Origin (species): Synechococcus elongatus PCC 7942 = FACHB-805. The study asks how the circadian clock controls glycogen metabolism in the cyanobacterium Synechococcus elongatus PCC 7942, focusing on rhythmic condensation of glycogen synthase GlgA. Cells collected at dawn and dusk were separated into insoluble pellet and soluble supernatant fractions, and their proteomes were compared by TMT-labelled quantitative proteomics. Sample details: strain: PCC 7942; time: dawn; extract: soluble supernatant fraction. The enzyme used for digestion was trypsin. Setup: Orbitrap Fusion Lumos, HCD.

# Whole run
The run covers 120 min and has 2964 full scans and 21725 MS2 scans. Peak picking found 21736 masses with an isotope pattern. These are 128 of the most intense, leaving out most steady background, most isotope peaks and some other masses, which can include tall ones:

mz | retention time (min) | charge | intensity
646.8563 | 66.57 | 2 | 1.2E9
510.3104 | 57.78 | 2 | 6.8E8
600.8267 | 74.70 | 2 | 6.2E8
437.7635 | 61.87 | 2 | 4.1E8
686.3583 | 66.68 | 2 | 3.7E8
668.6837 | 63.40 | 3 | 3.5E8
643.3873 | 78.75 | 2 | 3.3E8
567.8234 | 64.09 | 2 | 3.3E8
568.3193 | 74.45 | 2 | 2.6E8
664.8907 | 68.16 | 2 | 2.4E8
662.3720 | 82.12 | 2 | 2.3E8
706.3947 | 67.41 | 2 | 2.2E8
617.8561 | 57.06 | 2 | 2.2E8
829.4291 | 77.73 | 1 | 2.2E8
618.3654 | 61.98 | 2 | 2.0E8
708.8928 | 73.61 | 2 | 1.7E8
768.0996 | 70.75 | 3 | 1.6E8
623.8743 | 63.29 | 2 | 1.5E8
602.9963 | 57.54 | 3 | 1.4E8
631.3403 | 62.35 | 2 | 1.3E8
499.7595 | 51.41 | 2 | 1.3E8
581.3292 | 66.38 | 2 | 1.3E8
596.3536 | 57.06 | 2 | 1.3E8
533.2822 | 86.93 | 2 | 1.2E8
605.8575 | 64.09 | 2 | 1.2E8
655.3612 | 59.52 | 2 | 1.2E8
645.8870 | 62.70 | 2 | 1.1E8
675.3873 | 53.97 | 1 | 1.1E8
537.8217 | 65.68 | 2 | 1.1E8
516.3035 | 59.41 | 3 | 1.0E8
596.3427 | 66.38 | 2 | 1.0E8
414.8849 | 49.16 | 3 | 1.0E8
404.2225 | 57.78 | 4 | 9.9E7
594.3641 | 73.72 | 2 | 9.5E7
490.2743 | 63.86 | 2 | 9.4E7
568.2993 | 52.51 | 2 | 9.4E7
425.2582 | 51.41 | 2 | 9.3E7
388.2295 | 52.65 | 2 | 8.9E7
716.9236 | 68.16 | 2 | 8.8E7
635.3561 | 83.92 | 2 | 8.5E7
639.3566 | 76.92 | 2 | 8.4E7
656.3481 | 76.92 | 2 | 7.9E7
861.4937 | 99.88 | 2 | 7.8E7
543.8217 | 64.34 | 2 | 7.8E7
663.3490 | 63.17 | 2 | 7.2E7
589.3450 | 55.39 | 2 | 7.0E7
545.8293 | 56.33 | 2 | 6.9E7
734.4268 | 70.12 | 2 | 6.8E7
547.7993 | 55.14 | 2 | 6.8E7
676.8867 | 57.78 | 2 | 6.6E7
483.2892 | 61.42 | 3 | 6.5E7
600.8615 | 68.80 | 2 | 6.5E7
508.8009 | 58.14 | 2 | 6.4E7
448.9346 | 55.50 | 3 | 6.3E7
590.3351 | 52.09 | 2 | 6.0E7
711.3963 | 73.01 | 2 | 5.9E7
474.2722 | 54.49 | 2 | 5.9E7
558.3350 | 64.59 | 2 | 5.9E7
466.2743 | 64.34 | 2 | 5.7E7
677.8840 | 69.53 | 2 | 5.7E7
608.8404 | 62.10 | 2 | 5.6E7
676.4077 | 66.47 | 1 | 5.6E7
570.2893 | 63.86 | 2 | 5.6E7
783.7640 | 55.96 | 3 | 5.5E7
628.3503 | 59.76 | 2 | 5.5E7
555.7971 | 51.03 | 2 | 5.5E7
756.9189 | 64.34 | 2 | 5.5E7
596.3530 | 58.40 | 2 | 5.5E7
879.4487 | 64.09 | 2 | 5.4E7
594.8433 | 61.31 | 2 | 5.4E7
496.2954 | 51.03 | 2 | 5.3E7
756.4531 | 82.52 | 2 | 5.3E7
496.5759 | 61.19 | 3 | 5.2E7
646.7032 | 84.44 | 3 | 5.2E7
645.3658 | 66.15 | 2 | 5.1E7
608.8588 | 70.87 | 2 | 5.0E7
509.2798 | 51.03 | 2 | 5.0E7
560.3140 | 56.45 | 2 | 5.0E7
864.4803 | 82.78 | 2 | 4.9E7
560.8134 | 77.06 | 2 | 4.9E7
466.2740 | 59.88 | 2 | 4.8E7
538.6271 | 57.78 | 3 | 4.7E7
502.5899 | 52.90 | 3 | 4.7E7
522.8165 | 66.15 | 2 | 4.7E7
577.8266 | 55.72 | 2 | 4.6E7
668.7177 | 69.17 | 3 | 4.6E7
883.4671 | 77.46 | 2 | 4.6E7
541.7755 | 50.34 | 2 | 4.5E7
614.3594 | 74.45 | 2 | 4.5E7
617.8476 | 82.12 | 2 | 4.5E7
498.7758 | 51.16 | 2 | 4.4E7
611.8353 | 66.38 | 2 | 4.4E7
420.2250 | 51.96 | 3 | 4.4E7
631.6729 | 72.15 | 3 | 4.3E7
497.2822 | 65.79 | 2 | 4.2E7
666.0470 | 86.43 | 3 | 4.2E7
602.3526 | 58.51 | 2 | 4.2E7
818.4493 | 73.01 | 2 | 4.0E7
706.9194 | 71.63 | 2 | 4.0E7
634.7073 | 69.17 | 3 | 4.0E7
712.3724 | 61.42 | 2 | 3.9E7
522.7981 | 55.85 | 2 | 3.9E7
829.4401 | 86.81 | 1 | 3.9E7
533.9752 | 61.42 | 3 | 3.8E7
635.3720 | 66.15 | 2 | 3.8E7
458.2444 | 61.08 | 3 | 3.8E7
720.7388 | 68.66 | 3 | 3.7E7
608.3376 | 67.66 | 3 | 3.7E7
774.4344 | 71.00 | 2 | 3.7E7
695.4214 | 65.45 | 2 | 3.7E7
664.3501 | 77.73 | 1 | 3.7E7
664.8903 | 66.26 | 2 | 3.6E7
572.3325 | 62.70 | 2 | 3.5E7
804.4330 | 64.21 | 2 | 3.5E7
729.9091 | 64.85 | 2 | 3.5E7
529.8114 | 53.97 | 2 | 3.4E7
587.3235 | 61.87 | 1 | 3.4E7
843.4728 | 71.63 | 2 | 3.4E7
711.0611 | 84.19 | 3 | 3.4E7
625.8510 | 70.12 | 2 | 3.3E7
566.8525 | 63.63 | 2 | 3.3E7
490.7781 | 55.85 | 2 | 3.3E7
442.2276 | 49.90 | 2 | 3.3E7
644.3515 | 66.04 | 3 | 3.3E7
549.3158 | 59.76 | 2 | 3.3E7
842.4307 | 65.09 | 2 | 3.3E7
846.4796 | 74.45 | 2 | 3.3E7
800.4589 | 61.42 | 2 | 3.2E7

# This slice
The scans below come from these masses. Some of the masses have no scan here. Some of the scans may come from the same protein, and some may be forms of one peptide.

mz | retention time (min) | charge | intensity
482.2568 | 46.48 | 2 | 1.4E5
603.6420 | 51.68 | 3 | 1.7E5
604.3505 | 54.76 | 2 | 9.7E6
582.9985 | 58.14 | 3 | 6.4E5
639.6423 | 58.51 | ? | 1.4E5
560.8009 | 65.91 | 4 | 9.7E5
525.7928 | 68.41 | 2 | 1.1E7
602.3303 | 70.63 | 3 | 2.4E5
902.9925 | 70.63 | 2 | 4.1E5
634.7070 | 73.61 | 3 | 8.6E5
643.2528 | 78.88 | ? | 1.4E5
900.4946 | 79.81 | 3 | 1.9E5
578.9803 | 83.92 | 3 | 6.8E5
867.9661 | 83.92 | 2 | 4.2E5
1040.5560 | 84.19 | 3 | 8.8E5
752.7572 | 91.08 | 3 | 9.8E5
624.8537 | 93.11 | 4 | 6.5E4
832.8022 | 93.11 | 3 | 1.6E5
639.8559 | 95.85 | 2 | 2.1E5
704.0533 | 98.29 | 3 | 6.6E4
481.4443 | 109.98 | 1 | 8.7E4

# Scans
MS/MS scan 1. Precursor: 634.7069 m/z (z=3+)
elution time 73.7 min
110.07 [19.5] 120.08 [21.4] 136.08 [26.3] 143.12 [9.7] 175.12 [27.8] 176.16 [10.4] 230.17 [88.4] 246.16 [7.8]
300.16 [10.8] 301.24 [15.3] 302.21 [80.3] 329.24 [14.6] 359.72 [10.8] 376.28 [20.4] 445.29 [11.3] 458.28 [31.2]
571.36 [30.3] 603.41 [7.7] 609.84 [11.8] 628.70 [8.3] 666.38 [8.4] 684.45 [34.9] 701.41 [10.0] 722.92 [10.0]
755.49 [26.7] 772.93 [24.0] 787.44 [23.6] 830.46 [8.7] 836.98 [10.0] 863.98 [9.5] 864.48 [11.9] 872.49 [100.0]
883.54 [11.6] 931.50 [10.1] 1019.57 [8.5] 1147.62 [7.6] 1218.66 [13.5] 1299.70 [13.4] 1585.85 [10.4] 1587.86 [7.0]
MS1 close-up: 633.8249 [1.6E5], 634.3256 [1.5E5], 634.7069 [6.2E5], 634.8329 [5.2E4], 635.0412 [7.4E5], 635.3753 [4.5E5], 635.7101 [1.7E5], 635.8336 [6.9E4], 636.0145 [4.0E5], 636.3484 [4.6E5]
Assignment: (+229.16)-VELLAQATEDARK(+229.16), 99%
Marked peaks: 230.17 (whole tag), 301.24 (a1+), 302.21 (y3++), 329.24 (b1+), 359.72 (y4++), 376.28 (y1+), 458.28 (b2+), 571.36 (b3+), 603.41 (y3+), 609.84 (y9++), 628.70 (prec-H2O+++), 666.38 (y10++), 684.45 (b4+), 701.41 (y4-NH3+), 722.92 (y11++), 755.49 (b5+), 787.44 (y12++), 830.46 (y5-NH3+), 883.54 (b6+), 931.50 (y6-NH3+), 1019.57 (y7+), 1147.62 (y8+), 1218.66 (y9+), 1299.70 (b10+)

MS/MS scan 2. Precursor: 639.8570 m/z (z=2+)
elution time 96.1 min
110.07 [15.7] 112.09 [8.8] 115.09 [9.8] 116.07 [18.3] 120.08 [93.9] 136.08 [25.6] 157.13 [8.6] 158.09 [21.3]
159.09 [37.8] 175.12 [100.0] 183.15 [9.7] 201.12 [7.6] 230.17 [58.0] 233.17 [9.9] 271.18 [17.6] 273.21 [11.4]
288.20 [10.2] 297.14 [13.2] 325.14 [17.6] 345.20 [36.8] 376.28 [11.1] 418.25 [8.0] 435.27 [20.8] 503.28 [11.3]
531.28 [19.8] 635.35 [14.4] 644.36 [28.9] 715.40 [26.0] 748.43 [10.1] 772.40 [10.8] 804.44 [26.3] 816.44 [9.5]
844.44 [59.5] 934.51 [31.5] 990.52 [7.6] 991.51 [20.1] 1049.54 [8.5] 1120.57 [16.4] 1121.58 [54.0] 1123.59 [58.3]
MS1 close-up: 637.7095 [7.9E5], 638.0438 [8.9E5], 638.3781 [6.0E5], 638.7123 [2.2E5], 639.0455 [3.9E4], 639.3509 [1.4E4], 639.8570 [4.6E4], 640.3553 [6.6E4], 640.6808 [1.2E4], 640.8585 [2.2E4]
Assignment: (+229.16)-DWLAEFLR, 99%
Marked peaks: 112.09 (imm R-NH3), 120.08 (imm F), 158.09 (y1-NH3+), 159.09 (imm W), 175.12 (y1+), 230.17 (whole tag), 271.18 (y2-NH3+), 288.20 (y2+), 345.20 (b1+), 418.25 (y3-NH3+), 435.27 (y3+), 503.28 (a2+), 531.28 (b2+), 635.35 (y5+), 644.36 (b3+), 715.40 (b4+), 748.43 (y6+), 816.44 (a5+), 844.44 (b5+), 934.51 (y7+), 991.51 (b6+)

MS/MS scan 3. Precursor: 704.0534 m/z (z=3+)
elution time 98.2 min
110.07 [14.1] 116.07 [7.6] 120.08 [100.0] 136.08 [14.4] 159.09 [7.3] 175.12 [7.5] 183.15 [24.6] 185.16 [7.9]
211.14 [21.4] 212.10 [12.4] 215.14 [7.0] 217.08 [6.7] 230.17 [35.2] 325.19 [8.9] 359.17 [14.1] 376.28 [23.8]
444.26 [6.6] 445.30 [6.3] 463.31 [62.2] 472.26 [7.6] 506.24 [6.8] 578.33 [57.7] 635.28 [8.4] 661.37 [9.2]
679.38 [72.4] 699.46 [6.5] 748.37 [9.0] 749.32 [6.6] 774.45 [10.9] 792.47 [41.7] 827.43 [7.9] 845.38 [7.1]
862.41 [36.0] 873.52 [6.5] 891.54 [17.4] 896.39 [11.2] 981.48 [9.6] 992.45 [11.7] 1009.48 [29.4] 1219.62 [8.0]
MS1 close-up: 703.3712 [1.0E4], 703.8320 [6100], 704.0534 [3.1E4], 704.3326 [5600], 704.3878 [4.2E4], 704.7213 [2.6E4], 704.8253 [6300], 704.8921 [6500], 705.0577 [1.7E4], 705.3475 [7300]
Assignment: LPNFFENFPIVLTDSK(+229.16), 99%
Marked peaks: 120.08 (imm F), 183.15 (a2+), 211.14 (b2+), 212.10 (PN internal), 215.14 (LT internal), 217.08 (TD internal), 230.17 (whole tag), 325.19 (b3+), 359.17 (PNF internal), 376.28 (y1+), 444.26 (a4+), 445.30 (y2-H2O+), 463.31 (y2+), 472.26 (b4+), 506.24 (PNFF internal), 578.33 (y3+), 635.28 (PNFFE internal), 661.37 (y4-H2O+), 679.38 (y4+), 748.37 (b6+), 749.32 (PNFFEN internal), 774.45 (y5-H2O+), 792.47 (y5+), 845.38 (b7-NH3+), 862.41 (b7+), 873.52 (y6-H2O+), 891.54 (y6+), 981.48 (a8+), 992.45 (b8-NH3+), 1009.48 (b8+), 1219.62 (b10+)

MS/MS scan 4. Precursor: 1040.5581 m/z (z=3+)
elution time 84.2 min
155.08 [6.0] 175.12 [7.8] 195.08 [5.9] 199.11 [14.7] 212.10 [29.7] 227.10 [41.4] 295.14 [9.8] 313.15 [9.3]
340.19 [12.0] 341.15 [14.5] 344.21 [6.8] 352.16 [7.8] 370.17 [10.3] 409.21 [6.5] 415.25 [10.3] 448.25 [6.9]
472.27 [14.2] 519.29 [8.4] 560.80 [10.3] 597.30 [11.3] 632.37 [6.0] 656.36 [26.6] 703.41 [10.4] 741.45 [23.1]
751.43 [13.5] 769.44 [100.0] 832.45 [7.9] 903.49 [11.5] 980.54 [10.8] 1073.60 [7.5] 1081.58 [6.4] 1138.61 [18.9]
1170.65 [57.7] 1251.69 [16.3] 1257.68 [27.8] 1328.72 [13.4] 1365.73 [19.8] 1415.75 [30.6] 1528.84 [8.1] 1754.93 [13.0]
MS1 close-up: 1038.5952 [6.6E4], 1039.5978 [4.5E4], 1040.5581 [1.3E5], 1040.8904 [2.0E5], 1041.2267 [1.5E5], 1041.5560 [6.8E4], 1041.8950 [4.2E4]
Assignment: (+229.16)-NAGPSLPNTGINPEISASPGLAEALAATTR, 99%
Marked peaks: 155.08 (GP internal), 175.12 (y1+), 199.11 (PE-CO internal), 212.10 (PN internal), 227.10 (PE internal), 295.14 (PNT-H2O internal), 313.15 (PNT internal), 340.19 (PEI internal), 341.15 (NPE internal), 344.21 (b1+), 370.17 (PNTG internal), 415.25 (b2+), 448.25 (y4+), 472.27 (b3+), 519.29 (y5+), 597.30 (PNTGIN internal), 632.37 (y6+), 656.36 (b5+), 703.41 (y7+), 741.45 (a6+), 751.43 (b6-H2O+), 769.44 (b6+), 832.45 (y8+), 903.49 (y9+), 980.54 (b8+), 1073.60 (y11+), 1081.58 (b9+), 1138.61 (b10+), 1170.65 (y12+), 1251.69 (b11+), 1257.68 (y13+), 1328.72 (y14+), 1365.73 (b12+), 1415.75 (y15+), 1528.84 (y16+), 1754.93 (y18+)

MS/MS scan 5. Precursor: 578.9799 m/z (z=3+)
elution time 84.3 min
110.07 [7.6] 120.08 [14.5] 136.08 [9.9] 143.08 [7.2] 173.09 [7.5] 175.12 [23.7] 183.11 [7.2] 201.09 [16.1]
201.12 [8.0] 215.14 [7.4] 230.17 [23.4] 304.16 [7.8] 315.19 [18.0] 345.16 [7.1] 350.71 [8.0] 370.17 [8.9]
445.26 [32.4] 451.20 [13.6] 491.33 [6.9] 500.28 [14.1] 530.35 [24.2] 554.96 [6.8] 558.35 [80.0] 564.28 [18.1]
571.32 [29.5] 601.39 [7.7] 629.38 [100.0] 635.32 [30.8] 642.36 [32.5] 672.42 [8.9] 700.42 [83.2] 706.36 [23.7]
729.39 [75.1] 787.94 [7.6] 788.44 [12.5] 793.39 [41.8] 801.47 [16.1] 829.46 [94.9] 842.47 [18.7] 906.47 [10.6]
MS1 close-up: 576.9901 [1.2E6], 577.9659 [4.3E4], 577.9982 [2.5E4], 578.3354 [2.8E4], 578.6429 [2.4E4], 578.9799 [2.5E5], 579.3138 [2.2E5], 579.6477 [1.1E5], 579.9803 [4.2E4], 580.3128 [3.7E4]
Assignment: (+229.16)-TGGIAAELSAAIM(+15.99)ER, 99%
Marked peaks: 143.08 (AA internal), 173.09 (AE-CO internal), 175.12 (y1+), 183.11 (LS-H2O internal), 201.09 (AE internal), 201.12 (LS internal), 230.17 (whole tag), 304.16 (y2+), 345.16 (y6-NH3++), 445.26 (b3+), 451.20 (y3+), 500.28 (y4-CH4SO+), 530.35 (a4+), 558.35 (b4+), 564.28 (y4+), 571.32 (y5-CH4SO+), 601.39 (a5+), 629.38 (b5+), 635.32 (y5+), 642.36 (y6-CH4SO+), 672.42 (a6+), 700.42 (b6+), 706.36 (y6+), 729.39 (y7-CH4SO+), 793.39 (y7+), 801.47 (a7+), 829.46 (b7+), 842.47 (y8-CH4SO+), 906.47 (y8+)

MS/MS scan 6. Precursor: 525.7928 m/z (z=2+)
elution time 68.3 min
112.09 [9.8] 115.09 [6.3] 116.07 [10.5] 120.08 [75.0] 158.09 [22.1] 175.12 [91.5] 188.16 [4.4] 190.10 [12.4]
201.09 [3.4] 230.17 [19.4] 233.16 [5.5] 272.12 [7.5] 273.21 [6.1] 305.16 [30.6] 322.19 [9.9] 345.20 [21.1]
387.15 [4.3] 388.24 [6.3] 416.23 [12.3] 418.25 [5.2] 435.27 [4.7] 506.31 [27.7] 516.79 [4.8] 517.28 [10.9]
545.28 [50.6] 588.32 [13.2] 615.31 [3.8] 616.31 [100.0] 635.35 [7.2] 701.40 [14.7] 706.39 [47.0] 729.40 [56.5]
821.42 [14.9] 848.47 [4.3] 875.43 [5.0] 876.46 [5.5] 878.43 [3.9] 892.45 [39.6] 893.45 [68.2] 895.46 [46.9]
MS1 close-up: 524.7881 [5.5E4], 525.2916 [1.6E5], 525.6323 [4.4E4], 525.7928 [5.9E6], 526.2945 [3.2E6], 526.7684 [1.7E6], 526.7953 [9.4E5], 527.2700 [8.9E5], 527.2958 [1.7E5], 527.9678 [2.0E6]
Assignment: (+229.16)-DAEALFR, 99%
Marked peaks: 112.09 (imm R-NH3), 120.08 (imm F), 158.09 (y1-NH3+), 175.12 (y1+), 201.09 (AE internal), 230.17 (whole tag), 272.12 (AEA internal), 305.16 (y2-NH3+), 322.19 (y2+), 345.20 (b1+), 388.24 (a2+), 416.23 (b2+), 418.25 (y3-NH3+), 435.27 (y3+), 506.31 (y4+), 516.79 (prec-H2O++), 517.28 (prec-NH3++), 545.28 (b3+), 588.32 (a4+), 616.31 (b4+), 635.35 (y5+), 701.40 (a5+), 706.39 (y6+), 729.40 (b5+)

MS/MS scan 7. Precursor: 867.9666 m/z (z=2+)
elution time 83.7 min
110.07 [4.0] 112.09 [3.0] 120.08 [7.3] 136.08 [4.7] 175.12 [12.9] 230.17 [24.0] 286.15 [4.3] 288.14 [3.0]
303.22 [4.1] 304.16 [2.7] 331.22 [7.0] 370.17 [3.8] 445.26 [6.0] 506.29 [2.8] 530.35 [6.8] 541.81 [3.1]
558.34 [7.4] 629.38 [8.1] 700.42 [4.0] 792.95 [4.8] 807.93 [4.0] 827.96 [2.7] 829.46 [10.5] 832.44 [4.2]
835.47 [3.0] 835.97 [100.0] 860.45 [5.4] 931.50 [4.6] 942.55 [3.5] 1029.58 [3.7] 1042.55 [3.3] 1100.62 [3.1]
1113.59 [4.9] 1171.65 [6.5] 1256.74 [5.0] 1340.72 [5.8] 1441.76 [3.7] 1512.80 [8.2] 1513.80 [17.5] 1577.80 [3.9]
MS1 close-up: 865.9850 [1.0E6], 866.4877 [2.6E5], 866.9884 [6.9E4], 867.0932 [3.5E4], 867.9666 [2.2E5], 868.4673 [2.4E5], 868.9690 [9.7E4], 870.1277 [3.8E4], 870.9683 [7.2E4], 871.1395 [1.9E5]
The same neutral mass as scan 5, in a different charge state. The peaks in common include scan 5's b3+, b4+, b5+, b6+, b7+, y1+ and y2+.
Assignment: (+229.16)-TGGIAAELSAAIM(+15.99)ER, 99%
Marked peaks: 112.09 (imm R-NH3), 175.12 (y1+), 230.17 (whole tag), 286.15 (y2-H2O+), 303.22 (a1+), 304.16 (y2+), 331.22 (b1+), 445.26 (b3+), 530.35 (a4+), 558.34 (b4+), 629.38 (b5+), 700.42 (b6+), 829.46 (b7+), 835.97 (prec-CH4SO++), 942.55 (b8+), 1029.58 (b9+), 1042.55 (y10-CH4SO+), 1100.62 (b10+), 1113.59 (y11-CH4SO+), 1171.65 (b11+), 1340.72 (y14-CH4SO+)

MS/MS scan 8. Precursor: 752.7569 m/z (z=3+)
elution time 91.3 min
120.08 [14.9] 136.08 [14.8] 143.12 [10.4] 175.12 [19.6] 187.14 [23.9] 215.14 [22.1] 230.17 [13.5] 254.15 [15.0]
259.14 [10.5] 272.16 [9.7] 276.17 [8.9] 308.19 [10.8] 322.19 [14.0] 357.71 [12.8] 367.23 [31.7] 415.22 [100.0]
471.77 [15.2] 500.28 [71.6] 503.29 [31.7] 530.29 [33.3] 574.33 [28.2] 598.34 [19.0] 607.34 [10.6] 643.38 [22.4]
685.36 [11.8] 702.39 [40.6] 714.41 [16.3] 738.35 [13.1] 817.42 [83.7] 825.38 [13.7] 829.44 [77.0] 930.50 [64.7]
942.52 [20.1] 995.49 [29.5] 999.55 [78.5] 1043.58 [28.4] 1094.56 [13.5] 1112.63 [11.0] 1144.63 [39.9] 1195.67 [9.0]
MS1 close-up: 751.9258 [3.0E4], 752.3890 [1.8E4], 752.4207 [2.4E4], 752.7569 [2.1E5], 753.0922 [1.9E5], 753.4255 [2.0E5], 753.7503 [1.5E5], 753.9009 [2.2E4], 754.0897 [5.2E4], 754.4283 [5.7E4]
Assignment: (+229.16)-HYLADLGITLIDQAGGITR, 99%
Marked peaks: 136.08 (imm Y), 175.12 (y1+), 187.14 (IT-CO internal), 215.14 (IT internal), 230.17 (whole tag), 254.15 (GIT-H2O internal), 259.14 (y2-NH3+), 272.16 (GIT internal), 276.17 (y2+), 322.19 (b3++), 357.71 (b4++), 367.23 (b1+), 415.22 (b5++), 471.77 (b6++), 500.28 (b7++), 503.29 (y5+), 530.29 (b2+), 574.33 (y6+), 598.34 (b9-H2O++), 607.34 (b9++), 643.38 (b3+), 685.36 (y7-NH3+), 702.39 (y7+), 714.41 (b4+), 817.42 (y8+), 829.44 (b5+), 930.50 (y9+), 942.52 (b6+), 999.55 (b7+), 1043.58 (y10+), 1112.63 (b8+), 1144.63 (y11+), 1195.67 (b9-H2O+)

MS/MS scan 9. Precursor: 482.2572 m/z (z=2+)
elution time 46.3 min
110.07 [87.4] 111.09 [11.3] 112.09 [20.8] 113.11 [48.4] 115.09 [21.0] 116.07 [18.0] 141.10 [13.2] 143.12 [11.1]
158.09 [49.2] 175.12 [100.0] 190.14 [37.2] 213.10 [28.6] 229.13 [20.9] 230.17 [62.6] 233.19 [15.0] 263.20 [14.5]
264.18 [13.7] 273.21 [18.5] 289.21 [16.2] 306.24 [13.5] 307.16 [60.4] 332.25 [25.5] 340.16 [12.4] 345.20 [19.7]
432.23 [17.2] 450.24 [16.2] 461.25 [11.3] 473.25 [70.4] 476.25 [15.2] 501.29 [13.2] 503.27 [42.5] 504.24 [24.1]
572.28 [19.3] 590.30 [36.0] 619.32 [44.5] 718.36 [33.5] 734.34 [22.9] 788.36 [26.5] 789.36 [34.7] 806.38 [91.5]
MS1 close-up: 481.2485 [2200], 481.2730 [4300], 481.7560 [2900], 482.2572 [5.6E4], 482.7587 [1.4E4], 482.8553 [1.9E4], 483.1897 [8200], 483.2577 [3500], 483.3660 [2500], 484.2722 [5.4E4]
Assignment: (+229.16)-DSASQAR, 99%
Marked peaks: 112.09 (imm R-NH3), 158.09 (y1-NH3+), 175.12 (y1+), 229.13 (y2-NH3+), 230.17 (whole tag), 345.20 (b1+), 432.23 (b2+), 461.25 (y4+), 473.25 (prec-H2O++), 503.27 (b3+), 572.28 (b4-H2O+), 590.30 (b4+), 619.32 (y6+), 718.36 (b5+)

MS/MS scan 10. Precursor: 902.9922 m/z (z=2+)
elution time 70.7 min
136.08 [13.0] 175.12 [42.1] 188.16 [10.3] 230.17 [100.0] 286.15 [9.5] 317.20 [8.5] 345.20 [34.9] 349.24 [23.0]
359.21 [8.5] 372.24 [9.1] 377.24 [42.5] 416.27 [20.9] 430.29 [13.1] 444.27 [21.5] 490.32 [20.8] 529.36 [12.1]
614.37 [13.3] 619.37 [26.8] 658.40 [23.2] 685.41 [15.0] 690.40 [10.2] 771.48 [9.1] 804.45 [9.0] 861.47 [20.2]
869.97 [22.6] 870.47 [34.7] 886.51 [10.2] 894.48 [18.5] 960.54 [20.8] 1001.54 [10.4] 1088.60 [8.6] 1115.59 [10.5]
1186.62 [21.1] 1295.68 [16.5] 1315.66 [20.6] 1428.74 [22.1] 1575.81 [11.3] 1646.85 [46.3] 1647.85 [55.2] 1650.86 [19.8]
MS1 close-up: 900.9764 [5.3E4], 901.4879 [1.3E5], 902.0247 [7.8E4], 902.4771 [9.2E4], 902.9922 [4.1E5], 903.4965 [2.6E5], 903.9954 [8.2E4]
Assignment: (+229.16)-FLEANGVQATEIQR, 99%
Marked peaks: 175.12 (y1+), 230.17 (whole tag), 286.15 (y2-NH3+), 349.24 (a1+), 377.24 (b1+), 490.32 (b2+), 619.37 (b3+), 690.40 (b4+), 804.45 (b5+), 861.47 (b6+), 894.48 (prec-NH3++), 960.54 (b7+), 1001.54 (y9+), 1088.60 (b8+), 1115.59 (y10+), 1186.62 (y11+), 1315.66 (y12+), 1428.74 (y13+)

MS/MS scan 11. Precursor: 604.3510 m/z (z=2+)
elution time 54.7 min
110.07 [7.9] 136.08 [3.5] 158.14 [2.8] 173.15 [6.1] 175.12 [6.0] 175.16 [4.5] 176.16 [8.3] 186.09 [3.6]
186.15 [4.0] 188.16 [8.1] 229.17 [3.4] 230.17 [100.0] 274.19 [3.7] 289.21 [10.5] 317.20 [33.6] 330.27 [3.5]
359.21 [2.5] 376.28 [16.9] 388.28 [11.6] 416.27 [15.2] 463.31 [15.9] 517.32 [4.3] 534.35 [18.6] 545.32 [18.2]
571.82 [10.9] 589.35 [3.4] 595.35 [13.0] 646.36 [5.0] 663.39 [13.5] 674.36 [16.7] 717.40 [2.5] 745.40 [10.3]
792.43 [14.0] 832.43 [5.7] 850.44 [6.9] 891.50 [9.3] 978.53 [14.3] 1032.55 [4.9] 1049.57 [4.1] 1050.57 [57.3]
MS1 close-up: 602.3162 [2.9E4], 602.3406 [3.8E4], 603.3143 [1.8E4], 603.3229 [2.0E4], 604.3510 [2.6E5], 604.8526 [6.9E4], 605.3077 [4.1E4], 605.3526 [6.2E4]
Assignment: (+229.16)-SVEEASK(+229.16), 99%
Marked peaks: 230.17 (whole tag), 289.21 (a1+), 317.20 (b1+), 376.28 (y1+), 388.28 (a2+), 416.27 (b2+), 463.31 (y2+), 517.32 (a3+), 534.35 (y3+), 545.32 (b3+), 595.35 (prec-H2O++), 646.36 (y4-NH3+), 663.39 (y4+), 674.36 (b4+), 717.40 (a5+), 745.40 (b5+), 792.43 (y5+), 832.43 (b6+), 891.50 (y6+)

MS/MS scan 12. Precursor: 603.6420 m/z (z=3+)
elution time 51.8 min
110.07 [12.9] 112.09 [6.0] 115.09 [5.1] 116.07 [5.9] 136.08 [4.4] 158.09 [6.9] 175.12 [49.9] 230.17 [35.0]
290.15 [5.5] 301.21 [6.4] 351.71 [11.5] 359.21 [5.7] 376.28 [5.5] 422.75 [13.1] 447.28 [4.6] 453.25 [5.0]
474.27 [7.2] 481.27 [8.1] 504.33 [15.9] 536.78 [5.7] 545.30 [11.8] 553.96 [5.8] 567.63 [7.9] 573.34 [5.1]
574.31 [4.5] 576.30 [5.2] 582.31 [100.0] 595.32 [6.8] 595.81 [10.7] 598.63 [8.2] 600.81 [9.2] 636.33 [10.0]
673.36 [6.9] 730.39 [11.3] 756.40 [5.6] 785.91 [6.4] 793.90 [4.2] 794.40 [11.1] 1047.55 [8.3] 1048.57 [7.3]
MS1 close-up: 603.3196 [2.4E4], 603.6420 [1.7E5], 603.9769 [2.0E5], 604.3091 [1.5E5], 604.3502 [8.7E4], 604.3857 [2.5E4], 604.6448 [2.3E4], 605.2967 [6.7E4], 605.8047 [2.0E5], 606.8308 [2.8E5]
Assignment: (+229.16)-SRQEGTTM(+15.99)QAIADR, 90%
Marked peaks: 112.09 (imm R-NH3), 158.09 (y1-NH3+), 175.12 (y1+), 230.17 (whole tag), 290.15 (y2+), 474.27 (y4+), 545.30 (y5+), 582.31 (prec-CH4SO+++), 673.36 (y6+), 756.40 (y7-CH4SO+)

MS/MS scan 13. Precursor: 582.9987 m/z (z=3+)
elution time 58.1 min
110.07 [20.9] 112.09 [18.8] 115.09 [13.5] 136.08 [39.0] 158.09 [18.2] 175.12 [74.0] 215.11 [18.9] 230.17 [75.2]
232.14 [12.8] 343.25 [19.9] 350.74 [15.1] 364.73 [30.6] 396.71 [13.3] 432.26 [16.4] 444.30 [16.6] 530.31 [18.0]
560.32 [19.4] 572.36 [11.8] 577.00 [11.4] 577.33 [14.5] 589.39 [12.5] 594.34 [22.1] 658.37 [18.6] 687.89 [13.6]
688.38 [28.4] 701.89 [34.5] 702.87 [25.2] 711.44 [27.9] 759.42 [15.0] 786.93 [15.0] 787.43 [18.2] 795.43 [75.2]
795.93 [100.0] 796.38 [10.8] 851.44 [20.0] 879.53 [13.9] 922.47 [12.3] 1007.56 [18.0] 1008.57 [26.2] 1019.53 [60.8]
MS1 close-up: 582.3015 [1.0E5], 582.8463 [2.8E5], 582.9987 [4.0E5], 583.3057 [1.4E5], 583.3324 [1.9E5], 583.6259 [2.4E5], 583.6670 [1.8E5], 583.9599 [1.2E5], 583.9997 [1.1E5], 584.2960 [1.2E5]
Assignment: (+229.16)-LTQRPAYQQSIGR, 99%
Marked peaks: 112.09 (imm R-NH3), 136.08 (imm Y), 158.09 (y1-NH3+), 175.12 (y1+), 215.11 (y2-NH3+), 230.17 (whole tag), 232.14 (y2+), 343.25 (b1+), 364.73 (b4++), 432.26 (y4+), 444.30 (b2+), 530.31 (b7++), 560.32 (y5+), 572.36 (b3+), 577.00 (prec-H2O+++), 577.33 (prec-NH3+++), 594.34 (b8++), 658.37 (b9++), 688.38 (y6+), 701.89 (b10++), 702.87 (y12++), 711.44 (b4-NH3+), 851.44 (y7+), 879.53 (b6-NH3+), 922.47 (y8+), 1019.53 (y9+)

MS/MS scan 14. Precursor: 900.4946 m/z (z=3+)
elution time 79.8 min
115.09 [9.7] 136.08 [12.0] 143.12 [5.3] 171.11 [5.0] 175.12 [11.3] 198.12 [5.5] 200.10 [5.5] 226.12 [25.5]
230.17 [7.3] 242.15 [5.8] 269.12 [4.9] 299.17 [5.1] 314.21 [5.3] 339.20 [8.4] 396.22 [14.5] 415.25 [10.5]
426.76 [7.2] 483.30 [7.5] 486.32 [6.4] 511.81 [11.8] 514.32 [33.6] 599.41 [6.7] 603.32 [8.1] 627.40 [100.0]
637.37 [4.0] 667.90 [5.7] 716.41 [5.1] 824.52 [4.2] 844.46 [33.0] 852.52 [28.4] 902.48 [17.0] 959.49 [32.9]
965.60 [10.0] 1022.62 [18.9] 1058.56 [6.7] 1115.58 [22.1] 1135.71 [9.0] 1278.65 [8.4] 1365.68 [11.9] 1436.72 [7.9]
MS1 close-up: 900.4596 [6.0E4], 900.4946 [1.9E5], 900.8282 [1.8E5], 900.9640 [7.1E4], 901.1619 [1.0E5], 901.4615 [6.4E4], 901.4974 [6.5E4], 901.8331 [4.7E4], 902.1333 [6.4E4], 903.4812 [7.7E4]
Assignment: (+229.16)-GQVLPQLGLQASYGVN(+0.98)GAINSNLR, 99%
Marked peaks: 136.08 (imm Y), 143.12 (LG-CO internal), 171.11 (LG internal), 175.12 (y1+), 198.12 (PQ-CO internal), 200.10 (QA internal), 226.12 (PQ internal), 230.17 (whole tag), 242.15 (QL internal), 299.17 (QLG internal), 339.20 (LPQ internal), 396.22 (PQLG internal), 415.25 (b2+), 486.32 (a3+), 514.32 (b3+), 599.41 (a4+), 603.32 (y5+), 627.40 (b4+), 637.37 (PQLGLQ internal), 716.41 (y6+), 824.52 (a6+), 844.46 (y8+), 852.52 (b6+), 959.49 (y9+), 965.60 (b7+), 1022.62 (b8+), 1058.56 (y10+), 1115.58 (y11+), 1135.71 (b9+), 1278.65 (y12+), 1365.68 (y13+), 1436.72 (y14+)

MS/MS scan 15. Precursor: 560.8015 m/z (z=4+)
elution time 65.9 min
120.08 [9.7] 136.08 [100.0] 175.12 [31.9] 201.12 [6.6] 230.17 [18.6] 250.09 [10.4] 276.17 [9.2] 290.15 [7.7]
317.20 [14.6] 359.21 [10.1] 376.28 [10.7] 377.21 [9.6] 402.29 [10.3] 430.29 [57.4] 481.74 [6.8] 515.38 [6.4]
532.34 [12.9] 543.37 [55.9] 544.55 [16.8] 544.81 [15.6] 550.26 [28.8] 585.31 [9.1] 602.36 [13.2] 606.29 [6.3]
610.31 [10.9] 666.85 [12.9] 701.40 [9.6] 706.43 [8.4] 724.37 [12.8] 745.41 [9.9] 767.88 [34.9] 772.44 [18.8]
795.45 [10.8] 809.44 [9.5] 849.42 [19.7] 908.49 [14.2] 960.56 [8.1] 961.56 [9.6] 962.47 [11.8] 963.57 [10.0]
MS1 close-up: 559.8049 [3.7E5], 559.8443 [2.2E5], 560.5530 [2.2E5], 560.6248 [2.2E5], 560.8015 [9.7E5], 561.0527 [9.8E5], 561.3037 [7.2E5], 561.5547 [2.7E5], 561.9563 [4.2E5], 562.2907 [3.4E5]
Assignment: no confident match

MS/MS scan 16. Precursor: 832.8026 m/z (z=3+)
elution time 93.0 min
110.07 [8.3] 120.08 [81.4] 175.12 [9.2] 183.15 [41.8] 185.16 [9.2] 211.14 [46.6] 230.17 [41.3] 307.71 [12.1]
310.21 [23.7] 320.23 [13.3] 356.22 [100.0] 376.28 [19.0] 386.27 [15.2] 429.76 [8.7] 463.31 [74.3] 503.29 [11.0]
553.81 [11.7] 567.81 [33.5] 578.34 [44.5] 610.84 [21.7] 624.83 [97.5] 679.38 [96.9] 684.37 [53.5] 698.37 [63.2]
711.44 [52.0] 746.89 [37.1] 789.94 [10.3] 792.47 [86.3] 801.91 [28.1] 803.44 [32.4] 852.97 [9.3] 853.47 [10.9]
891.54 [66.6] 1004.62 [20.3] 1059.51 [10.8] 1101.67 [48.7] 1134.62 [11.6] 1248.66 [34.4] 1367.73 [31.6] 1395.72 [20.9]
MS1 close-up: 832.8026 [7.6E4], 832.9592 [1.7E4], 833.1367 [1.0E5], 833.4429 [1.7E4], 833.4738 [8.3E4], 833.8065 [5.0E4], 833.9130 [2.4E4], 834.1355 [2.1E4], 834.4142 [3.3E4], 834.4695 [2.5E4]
Compared with scan 3, this peptide measures about 386.25 Da heavier. Shared peaks include scan 3's y1+, y2+, y3+, y4+, y5+ and y6+. Shifted by that mass: scan 3's b3+ to 711.44 (b4+ here), b6+ to 1134.62 (b7+ here), b7+ to 1248.66 (b8+ here), b8+ to 1395.72 (b9+ here).
Assignment: (+229.16)-RLPN(+0.98)FFENFPIVLTDSK(+229.16), 98%
Marked peaks: 120.08 (imm F), 183.15 (LP-CO internal), 211.14 (LP internal), 230.17 (whole tag), 310.21 (PIV internal), 356.22 (b4++), 376.28 (y1+), 386.27 (b1+), 429.76 (b5++), 463.31 (y2+), 503.29 (b6++), 567.81 (b7++), 578.34 (y3+), 624.83 (b8++), 679.38 (y4+), 698.37 (b9++), 711.44 (b4+), 746.89 (b10++), 792.47 (y5+), 803.44 (b11++), 852.97 (b12++), 853.47 (b12++ isotope), 891.54 (y6+), 1004.62 (y7+), 1101.67 (y8+), 1134.62 (b7+), 1248.66 (b8+), 1367.73 (a9+), 1395.72 (b9+)

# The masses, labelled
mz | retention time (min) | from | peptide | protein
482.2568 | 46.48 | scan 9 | (+229.16)-DSASQAR | Ester cyclase (Q31QW3)
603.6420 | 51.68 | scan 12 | (+229.16)-SRQEGTTM(+15.99)QAIADR | cysS
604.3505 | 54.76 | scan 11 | (+229.16)-SVEEASK(+229.16) | Ester cyclase (Q31QW3)
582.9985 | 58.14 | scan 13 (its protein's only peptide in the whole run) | (+229.16)-LTQRPAYQQSIGR | Glutathione S-transferase (Q31NT3) (rests on one peptide)
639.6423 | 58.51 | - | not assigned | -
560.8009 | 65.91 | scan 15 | not assigned | -
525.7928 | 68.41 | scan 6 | (+229.16)-DAEALFR | Outer membrane efflux protein (Q31MC8)
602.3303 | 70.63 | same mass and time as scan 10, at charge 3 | (+229.16)-FLEANGVQATEIQR | SIMPL domain-containing protein (Q31KR3)
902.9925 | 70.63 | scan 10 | (+229.16)-FLEANGVQATEIQR | SIMPL domain-containing protein (Q31KR3)
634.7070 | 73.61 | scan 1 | (+229.16)-VELLAQATEDARK(+229.16) | SIMPL domain-containing protein (Q31KR3)
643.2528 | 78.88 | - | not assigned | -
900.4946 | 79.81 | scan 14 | (+229.16)-GQVLPQLGLQASYGVN(+0.98)GAINSNLR | Outer membrane efflux protein (Q31MC8)
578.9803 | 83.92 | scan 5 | (+229.16)-TGGIAAELSAAIM(+15.99)ER | Pyruvate/2-oxoglutarate dehydrogenase complex dehydrogenase (E1) component (Q31RZ4)
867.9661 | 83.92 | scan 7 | (+229.16)-TGGIAAELSAAIM(+15.99)ER | Pyruvate/2-oxoglutarate dehydrogenase complex dehydrogenase (E1) component (Q31RZ4)
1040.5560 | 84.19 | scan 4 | (+229.16)-NAGPSLPNTGINPEISASPGLAEALAATTR | Ribonuclease, Rne/Rng family (Q31PW1)
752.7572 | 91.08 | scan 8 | (+229.16)-HYLADLGITLIDQAGGITR | cysS
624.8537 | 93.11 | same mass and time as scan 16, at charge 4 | (+229.16)-RLPN(+0.98)FFENFPIVLTDSK(+229.16) | psbB
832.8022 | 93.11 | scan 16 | (+229.16)-RLPN(+0.98)FFENFPIVLTDSK(+229.16) | psbB
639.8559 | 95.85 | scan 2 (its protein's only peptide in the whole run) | (+229.16)-DWLAEFLR | YprB ribonuclease H-like domain-containing protein (Q31LI8) (rests on one peptide)
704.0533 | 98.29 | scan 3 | LPNFFENFPIVLTDSK(+229.16) | psbB
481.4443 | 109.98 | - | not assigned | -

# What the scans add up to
- Scans 1 and 10: 2 peptides of SIMPL domain-containing protein (Synpcc7942_2326, Q31KR3). These scans cover residues 91-104 and 178-190 of its 250 residues.
- Scans 3 and 16: 2 peptides of Photosystem II CP47 reaction center protein (psbB, P31094). These scans cover residues 358-374 of its 508 residues.
- Scans 6 and 14: 2 peptides of Outer membrane efflux protein (Synpcc7942_1761, Q31MC8). These scans cover residues 295-301 and 399-422 of its 576 residues.
- Scans 8 and 12: 2 peptides of Cysteine--tRNA ligase (cysS, Q31MM7). These scans cover residues 79-92 and 456-474 of its 478 residues.
- Scans 9 and 11: 2 peptides of Ester cyclase (Synpcc7942_0524, Q31QW3). These scans cover residues 2-8 and 122-128 of its 135 residues.